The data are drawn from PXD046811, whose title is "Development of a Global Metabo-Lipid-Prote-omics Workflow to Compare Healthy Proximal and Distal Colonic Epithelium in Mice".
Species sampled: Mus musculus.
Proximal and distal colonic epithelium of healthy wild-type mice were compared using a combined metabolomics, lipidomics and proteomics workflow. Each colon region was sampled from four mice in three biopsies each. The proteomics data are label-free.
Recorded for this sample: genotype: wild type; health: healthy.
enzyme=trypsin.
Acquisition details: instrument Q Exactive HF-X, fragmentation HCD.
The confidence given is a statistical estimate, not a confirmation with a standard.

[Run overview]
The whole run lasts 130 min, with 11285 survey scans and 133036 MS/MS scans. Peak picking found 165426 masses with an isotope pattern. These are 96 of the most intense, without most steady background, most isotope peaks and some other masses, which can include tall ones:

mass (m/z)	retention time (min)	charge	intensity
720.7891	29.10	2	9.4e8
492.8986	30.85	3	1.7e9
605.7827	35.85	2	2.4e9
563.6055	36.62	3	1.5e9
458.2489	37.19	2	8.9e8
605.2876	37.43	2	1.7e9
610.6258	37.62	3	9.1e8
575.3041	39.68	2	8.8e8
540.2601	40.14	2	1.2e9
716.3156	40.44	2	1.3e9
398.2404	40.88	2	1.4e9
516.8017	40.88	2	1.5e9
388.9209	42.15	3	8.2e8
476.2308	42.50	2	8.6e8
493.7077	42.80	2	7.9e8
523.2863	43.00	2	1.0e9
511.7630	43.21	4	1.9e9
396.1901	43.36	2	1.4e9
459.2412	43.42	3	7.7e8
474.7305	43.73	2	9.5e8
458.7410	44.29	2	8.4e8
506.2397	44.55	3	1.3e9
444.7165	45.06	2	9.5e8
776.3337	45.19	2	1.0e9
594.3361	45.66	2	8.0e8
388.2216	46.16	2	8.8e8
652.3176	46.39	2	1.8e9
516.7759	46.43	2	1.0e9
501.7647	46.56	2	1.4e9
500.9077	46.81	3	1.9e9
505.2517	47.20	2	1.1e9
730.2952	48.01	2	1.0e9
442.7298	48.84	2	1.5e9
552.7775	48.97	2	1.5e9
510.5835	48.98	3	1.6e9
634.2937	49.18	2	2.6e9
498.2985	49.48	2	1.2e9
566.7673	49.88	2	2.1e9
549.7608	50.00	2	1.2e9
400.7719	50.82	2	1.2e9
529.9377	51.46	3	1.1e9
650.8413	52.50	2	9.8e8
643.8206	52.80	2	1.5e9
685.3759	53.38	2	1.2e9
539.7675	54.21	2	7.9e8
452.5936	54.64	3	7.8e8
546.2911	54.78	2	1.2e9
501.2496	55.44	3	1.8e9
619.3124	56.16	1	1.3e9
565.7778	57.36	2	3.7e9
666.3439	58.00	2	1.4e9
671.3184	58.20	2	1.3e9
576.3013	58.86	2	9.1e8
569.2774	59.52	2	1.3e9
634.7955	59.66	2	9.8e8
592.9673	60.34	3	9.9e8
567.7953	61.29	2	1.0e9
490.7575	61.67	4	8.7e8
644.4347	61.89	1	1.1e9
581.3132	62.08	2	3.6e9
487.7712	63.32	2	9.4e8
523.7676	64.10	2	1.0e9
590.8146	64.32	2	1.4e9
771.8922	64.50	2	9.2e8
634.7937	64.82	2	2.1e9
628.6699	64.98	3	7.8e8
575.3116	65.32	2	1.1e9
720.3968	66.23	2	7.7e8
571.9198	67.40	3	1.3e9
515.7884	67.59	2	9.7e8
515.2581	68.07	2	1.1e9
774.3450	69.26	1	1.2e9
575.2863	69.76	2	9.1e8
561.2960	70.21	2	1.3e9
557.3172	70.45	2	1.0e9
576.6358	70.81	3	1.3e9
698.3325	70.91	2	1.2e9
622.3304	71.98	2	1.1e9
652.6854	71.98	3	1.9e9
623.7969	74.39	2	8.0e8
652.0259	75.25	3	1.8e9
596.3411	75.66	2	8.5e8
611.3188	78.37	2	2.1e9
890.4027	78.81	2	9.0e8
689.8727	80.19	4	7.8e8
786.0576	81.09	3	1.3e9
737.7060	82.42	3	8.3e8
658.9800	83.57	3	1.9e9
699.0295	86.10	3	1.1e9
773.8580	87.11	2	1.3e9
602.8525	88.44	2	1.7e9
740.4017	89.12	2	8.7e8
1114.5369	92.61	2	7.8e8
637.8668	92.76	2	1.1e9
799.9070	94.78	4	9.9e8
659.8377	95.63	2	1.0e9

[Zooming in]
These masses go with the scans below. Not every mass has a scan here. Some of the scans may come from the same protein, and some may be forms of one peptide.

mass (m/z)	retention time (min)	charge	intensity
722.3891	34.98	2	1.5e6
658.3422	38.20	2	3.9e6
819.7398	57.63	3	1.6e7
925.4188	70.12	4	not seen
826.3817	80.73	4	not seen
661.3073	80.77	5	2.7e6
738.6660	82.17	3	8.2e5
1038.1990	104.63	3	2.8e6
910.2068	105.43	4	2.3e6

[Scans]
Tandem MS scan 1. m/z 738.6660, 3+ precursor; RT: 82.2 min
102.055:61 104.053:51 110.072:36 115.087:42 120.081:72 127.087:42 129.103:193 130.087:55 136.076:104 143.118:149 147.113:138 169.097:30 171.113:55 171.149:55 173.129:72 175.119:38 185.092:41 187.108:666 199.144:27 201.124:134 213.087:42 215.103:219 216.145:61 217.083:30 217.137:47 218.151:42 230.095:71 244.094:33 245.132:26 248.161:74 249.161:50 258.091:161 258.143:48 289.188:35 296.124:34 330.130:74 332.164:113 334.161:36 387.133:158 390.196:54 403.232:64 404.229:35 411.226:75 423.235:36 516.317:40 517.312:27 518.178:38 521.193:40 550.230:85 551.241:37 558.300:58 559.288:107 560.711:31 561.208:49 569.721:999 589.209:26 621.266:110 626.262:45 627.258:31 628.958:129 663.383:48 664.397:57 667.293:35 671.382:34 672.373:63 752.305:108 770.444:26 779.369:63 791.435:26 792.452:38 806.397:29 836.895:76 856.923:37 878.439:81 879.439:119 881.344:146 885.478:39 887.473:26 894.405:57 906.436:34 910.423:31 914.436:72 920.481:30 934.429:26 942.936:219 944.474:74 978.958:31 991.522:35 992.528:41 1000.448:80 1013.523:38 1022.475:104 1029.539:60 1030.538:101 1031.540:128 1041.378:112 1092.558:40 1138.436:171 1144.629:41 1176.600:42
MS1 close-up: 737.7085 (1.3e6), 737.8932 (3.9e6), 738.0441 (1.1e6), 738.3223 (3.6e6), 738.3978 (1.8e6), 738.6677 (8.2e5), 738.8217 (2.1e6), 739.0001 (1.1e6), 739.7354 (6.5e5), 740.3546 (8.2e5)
Labelled peaks:
147.113	y1
248.161	y2
411.226	y3
558.300	y4
671.382	y5
770.444	y6
885.478	y7
1013.523	y8
1176.600	y9
836.895	y13²⁺
894.405	y14²⁺
942.936	y15²⁺
628.958	y15³⁺
1000.448	y16²⁺
215.103	b2
330.130	b3
129.103	y1-H2O
130.087	y1-NH3
934.429	y15-NH3²⁺
187.108	a2
110.072	immonium H
120.081	immonium F
136.076	immonium Y
Candidate sequences:
1. DVDPDC(cam)AQHYQDVLFYTK (firm)
Probably mixed in: LGEHNIDVLEGNEQFINAAK, charge 3, m/z 737.71; its peaks: b2 171.113, y2 218.151, y3 289.188, y4 403.232, y5 516.317, y6 663.383, b7 779.369, b8 878.439, y8 920.481, b9 991.522

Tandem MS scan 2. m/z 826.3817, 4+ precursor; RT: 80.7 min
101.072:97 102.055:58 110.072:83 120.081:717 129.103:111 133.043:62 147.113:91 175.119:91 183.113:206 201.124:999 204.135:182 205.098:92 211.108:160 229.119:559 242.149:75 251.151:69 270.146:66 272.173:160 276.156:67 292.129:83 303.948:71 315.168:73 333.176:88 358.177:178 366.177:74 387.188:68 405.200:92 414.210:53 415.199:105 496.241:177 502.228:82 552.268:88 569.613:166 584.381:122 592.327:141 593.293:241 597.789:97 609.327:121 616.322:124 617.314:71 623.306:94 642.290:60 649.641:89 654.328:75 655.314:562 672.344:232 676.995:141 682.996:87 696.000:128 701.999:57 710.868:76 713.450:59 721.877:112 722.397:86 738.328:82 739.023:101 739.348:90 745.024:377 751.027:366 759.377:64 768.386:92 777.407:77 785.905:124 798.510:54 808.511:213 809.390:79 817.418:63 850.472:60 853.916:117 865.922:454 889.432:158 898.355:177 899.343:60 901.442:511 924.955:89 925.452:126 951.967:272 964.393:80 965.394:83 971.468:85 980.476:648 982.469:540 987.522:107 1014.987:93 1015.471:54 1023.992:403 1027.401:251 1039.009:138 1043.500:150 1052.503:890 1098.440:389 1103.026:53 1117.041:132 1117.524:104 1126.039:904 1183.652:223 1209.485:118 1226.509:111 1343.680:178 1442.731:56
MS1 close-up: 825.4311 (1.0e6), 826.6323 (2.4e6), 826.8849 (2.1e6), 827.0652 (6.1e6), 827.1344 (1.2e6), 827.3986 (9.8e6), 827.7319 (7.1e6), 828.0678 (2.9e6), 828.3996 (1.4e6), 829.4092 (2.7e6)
Labelled peaks:
147.113	y1
276.156	y2
405.200	y3
552.268	y4
623.306	y5
738.328	y6
898.355	y7
1027.401	y8
1098.440	y9
1226.509	y10
251.151	b2
366.177	b3
616.322	b5
597.789	b10²⁺
654.328	b11²⁺
710.868	b12²⁺
768.386	b13²⁺
853.916	b15²⁺
569.613	b15³⁺
889.432	b16²⁺
593.293	b16³⁺
924.955	b17²⁺
982.469	b18²⁺
655.314	b18³⁺
1039.009	b19²⁺
1103.026	b20²⁺
759.377	b21³⁺
129.103	y1-H2O
387.188	y3-H2O
1209.485	y10-NH3
101.072	immonium Q
102.055	immonium E
110.072	immonium H
120.081	immonium F
133.043	immonium C(cam)
925.452	b17²⁺+i
Candidate sequences:
1. HIDIHPENTHILDGNAADLQAEC(cam)DAFEEK (firm)
Probably mixed in: EVFGSGTAC(cam)QVC(cam)PVHQILYEGK, charge 3, m/z 827.06; its peaks: y2 204.135, b2 229.119, y3 333.176, y4 496.241, y5 609.327, y7 850.472, y8 987.522, y10 1183.652, y11 1343.680

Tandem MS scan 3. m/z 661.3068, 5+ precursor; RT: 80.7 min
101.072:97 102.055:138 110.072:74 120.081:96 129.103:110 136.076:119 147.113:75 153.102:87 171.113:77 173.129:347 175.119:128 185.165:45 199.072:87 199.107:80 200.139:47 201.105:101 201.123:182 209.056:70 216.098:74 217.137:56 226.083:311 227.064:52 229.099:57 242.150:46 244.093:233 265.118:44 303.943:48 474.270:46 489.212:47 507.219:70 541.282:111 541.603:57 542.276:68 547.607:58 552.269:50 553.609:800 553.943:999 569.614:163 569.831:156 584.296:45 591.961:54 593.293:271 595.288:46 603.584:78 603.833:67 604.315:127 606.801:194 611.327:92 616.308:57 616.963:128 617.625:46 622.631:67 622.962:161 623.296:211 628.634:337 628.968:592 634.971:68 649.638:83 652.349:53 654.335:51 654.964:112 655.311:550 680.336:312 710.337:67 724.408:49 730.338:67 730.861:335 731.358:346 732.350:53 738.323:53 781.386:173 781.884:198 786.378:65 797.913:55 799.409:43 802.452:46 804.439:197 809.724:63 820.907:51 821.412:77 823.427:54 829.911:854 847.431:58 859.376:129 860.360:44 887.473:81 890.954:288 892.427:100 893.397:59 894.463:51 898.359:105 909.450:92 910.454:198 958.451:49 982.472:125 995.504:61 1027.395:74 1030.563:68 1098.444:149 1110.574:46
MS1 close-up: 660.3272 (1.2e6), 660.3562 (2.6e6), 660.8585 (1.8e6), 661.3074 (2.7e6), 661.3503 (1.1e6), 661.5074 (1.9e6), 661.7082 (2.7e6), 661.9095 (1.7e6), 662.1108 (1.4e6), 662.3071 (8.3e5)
Same neutral mass as scan 2, in a different charge state and at about the same time. Recurring here: that scan's b18³⁺, y1, y4, y5, y6, y7, y8 and y9.
Labelled peaks:
147.113	y1
552.269	y4
623.296	y5
738.323	y6
898.359	y7
1027.395	y8
1098.444	y9
616.308	b5
654.335	b11²⁺
569.614	b15³⁺
593.293	b16³⁺
616.963	b17³⁺
982.472	b18²⁺
655.311	b18³⁺
129.103	y1-H2O
101.072	immonium Q
102.055	immonium E
110.072	immonium H
120.081	immonium F
Candidate sequences:
1. HIDIHPENTHILDGNAADLQAEC(cam)DAFEEK (good)

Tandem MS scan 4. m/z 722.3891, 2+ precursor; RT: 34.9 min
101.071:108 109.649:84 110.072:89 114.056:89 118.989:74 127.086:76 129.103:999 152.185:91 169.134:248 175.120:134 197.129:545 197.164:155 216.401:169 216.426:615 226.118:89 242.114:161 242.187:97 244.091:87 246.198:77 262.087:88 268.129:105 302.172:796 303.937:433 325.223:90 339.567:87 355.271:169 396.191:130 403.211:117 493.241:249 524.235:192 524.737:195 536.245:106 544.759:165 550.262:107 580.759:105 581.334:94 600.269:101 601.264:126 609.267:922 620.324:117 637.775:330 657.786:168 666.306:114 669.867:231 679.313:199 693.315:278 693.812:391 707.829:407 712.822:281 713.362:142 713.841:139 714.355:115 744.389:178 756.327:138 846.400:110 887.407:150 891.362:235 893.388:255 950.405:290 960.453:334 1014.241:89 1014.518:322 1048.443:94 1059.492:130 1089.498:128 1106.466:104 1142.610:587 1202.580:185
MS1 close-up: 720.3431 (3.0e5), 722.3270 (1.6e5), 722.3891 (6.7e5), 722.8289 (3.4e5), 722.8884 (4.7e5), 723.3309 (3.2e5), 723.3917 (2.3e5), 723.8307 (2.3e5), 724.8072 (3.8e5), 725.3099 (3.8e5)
Labelled peaks:
302.172	y3
960.453	y9
1089.498	y10
1202.580	y11
242.187	b2
355.271	b3
1014.518	b9
1142.610	b10
620.324	b11²⁺
669.867	b12²⁺
536.245	y10-H2O²⁺
581.334	b5-NH3
325.223	KPV internal
Candidate sequences:
1. KIIENGETEKPVS (firm)

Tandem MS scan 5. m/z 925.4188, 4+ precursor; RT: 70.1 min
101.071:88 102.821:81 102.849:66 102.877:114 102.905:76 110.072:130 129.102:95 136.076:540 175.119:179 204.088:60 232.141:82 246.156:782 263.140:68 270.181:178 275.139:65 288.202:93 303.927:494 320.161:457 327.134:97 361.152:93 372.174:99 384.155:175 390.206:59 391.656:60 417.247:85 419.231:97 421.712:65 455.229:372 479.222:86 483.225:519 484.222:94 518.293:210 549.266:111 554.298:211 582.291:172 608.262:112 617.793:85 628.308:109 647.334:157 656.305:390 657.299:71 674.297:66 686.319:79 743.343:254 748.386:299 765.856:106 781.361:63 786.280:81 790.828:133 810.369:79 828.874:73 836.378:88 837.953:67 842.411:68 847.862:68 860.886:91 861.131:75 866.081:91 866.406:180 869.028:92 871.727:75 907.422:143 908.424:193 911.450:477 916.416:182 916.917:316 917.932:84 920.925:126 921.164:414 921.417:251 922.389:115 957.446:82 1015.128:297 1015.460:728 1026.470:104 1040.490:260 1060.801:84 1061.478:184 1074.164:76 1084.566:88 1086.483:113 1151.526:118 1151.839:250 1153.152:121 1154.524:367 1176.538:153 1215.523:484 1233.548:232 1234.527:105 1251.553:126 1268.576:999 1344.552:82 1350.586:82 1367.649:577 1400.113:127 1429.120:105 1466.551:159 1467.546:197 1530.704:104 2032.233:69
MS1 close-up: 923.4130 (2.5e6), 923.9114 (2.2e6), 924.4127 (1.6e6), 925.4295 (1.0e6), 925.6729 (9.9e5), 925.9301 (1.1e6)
Labelled peaks:
175.119	y1
246.156	y2
549.266	y5
275.139	y5²⁺
686.319	y6
743.343	y7
372.174	y7²⁺
842.411	y8
421.712	y8²⁺
957.446	y9
479.222	y9²⁺
1086.483	y10
1233.548	y11
674.297	y12²⁺
1015.128	y29³⁺
1060.801	y30³⁺
390.206	b3
656.305	b5
810.369	b7
911.450	b16²⁺
1061.478	b20²⁺
1176.538	b22²⁺
871.727	b24³⁺
1429.120	b26²⁺
1151.839	b32³⁺
1215.523	y11-H2O
608.262	y11-H2O²⁺
628.308	a5
920.925	parent-H2O⁴⁺
921.164	parent-NH3⁴⁺
101.071	immonium Q
110.072	immonium H
921.417	parent-NH3⁴⁺+i
1015.460	y29³⁺+i
Candidate sequences:
1. FLEEHPGGEEVLREQAGGDATENFEDVGHSTDAR (good)

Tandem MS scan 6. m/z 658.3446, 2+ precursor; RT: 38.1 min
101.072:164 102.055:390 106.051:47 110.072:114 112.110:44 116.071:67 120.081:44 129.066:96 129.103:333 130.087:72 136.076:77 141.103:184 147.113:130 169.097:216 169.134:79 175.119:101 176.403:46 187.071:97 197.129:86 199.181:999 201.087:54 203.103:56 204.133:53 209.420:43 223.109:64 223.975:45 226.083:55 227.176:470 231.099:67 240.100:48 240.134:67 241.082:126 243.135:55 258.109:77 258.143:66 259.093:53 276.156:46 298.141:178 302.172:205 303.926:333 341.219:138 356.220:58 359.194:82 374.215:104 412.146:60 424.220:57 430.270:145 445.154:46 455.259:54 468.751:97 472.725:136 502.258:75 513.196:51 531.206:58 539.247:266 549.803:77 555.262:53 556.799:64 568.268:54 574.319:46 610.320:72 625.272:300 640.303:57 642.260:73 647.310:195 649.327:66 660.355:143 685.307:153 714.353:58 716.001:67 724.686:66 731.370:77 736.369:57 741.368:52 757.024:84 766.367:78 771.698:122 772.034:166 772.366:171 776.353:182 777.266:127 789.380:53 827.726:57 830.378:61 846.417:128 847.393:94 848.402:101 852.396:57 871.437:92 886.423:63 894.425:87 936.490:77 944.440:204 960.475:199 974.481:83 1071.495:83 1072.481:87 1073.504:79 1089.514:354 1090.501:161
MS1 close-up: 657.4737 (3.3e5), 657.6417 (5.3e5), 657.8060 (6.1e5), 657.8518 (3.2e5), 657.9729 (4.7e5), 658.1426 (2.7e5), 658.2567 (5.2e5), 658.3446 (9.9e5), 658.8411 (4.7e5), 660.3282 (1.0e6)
Relative to scan 4, this peptide measures about 128.09 Da lighter. Shared peaks include scan 4's y3, y9 and y10. Moved by the same mass: that scan's b3 to 227.176 (b2 here), b9 to 886.423 (b8 here).
Labelled peaks:
106.051	y1
302.172	y3
430.270	y4
660.355	y6
846.417	y8
960.475	y9
1089.514	y10
227.176	b2
356.220	b3
886.423	b8
772.366	y7-NH3
1071.495	y10-H2O
1072.481	y10-NH3
199.181	a2
649.327	parent-H2O²⁺
359.194	TEK internal
102.055	immonium E
Candidate sequences:
1. IIENGETEKPVS (firm)

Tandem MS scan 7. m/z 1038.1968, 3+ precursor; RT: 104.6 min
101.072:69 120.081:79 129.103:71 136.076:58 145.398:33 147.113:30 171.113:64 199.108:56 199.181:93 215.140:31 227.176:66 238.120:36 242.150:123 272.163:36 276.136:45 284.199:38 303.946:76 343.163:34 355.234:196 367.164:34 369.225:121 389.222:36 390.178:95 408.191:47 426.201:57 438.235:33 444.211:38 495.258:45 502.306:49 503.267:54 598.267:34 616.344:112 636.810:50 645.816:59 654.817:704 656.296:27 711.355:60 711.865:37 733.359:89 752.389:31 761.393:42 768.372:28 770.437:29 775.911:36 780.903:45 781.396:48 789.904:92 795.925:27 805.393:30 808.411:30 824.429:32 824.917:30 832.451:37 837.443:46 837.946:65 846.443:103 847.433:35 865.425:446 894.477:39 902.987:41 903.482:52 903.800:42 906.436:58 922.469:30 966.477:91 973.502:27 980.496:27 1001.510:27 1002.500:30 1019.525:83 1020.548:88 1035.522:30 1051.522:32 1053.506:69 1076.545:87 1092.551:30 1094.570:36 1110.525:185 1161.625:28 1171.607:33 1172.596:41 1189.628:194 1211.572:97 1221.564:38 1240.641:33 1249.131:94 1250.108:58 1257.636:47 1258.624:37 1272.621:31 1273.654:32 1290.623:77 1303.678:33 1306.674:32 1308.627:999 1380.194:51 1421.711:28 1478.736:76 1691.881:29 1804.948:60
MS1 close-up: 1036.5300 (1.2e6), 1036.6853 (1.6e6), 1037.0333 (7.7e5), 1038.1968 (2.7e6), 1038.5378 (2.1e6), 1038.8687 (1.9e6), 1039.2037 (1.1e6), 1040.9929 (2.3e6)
Labelled peaks:
147.113	y1
438.235	y3
598.267	y4
768.372	y6
865.425	y7
966.477	y8
1053.506	y9
1110.525	y10
1211.572	y11
1308.627	y12
654.817	y12²⁺
1421.711	y13
711.355	y13²⁺
1478.736	y14
1249.131	y23²⁺
227.176	b2
355.234	b3
502.306	b4
616.344	b5
1273.654	b11
761.393	b13²⁺
1691.881	b15
846.443	b15²⁺
1804.948	b16
902.987	b16²⁺
129.103	y1-H2O
1290.623	y12-H2O
645.816	y12-H2O²⁺
752.389	b13-H2O²⁺
837.443	b15-H2O²⁺
894.477	b16-NH3²⁺
199.181	a2
171.113	LG internal
199.108	PT internal
215.140	TL internal
242.150	IQ internal
272.163	TLG internal
276.136	QF internal
284.199	LGL internal
343.163	PTGS internal
367.164	PGPD internal
389.222	IQF internal
390.178	QFN internal
444.211	PTGST internal
495.258	PGPDK internal
101.072	immonium Q
120.081	immonium F
136.076	immonium Y
837.946	b15-H2O²⁺+i
903.482	b16²⁺+i
Candidate sequences:
1. IIQFNPGPDKYFTLGLPTGSTPLGC(cam)YQK (firm)

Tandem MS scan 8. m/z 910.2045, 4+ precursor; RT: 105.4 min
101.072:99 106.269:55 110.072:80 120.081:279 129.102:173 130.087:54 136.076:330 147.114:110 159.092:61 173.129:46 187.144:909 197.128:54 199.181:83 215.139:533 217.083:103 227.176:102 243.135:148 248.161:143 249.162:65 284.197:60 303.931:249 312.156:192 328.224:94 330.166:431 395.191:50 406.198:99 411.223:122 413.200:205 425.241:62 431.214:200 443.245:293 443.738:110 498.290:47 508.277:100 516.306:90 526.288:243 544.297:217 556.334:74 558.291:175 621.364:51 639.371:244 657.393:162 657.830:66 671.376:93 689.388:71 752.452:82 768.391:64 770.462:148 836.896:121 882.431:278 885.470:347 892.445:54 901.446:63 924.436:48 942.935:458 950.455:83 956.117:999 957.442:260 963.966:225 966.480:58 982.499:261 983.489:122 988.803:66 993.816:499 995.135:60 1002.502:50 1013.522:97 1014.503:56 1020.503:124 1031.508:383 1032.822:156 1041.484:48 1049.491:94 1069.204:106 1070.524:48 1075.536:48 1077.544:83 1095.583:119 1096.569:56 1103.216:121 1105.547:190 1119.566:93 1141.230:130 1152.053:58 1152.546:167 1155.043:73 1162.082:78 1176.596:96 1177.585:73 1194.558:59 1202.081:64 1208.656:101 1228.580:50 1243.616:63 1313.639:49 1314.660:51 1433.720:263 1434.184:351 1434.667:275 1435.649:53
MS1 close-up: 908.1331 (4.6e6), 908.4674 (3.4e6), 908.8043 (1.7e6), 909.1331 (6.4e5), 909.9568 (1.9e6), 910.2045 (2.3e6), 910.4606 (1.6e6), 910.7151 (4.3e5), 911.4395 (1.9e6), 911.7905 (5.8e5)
Labelled peaks:
147.114	y1
248.161	y2
411.223	y3
558.291	y4
671.376	y5
885.470	y7
443.245	y7²⁺
1013.522	y8
1176.596	y9
1313.639	y10
836.896	y13²⁺
942.935	y15²⁺
1103.216	y28³⁺
215.139	b2
330.166	b3
431.214	b4
544.297	b5
657.393	b6
770.462	b7
1434.184	b25²⁺
129.102	y1-H2O
130.087	y1-NH3
1041.484	y17-NH3²⁺
197.128	b2-H2O
312.156	b3-H2O
413.200	b4-H2O
526.288	b5-H2O
639.371	b6-H2O
752.452	b7-H2O
187.144	a2
516.306	a5
199.181	LL-CO internal
217.083	DT internal
227.176	LL internal
328.224	TLL internal
101.072	immonium Q
110.072	immonium H
120.081	immonium F
136.076	immonium Y
Candidate sequences:
1. TLDTLLLPTAN(deam)IRDVDPDC(cam)AQHYQDVLFYTK isolated at M+1 (fair)
2. TLDTLLLPTANIRDVDPDC(cam)AQHYQDVLFYTK isolated at M+2 (speculative)

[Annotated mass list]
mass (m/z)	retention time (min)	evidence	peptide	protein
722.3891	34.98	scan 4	KIIENGETEKPVS	Rexo2
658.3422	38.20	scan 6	IIENGETEKPVS	Rexo2
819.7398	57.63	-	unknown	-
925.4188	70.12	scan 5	FLEEHPGGEEVLREQAGGDATENFEDVGHSTDAR	Cyb5a
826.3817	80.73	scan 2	HIDIHPENTHILDGNAADLQAEC(cam)DAFEEK	Gnpda1
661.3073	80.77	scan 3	HIDIHPENTHILDGNAADLQAEC(cam)DAFEEK	Gnpda1
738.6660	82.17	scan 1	DVDPDC(cam)AQHYQDVLFYTK	Iqgap2
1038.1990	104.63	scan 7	IIQFNPGPDKYFTLGLPTGSTPLGC(cam)YQK	Gnpda1
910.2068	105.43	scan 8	TLDTLLLPTAN(deam)IRDVDPDC(cam)AQHYQDVLFYTK isolated at M+1 (uncertain)	Iqgap2

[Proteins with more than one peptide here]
- Scans 1 and 8: 2 peptides of Ras GTPase-activating-like protein IQGAP2 (Iqgap2, Q3UQ44). These scans cover residues 472-502 of its 1575 residues.
- Scans 2, 3 and 7: 2 peptides of Glucosamine-6-phosphate deaminase 1 (Gnpda1, O88958). These scans cover residues 24-51 and 96-124 of its 289 residues.
- Scans 4 and 6: 2 peptides of Oligoribonuclease, mitochondrial (Rexo2, Q9D8S4). These scans cover residues 225-237 of its 237 residues.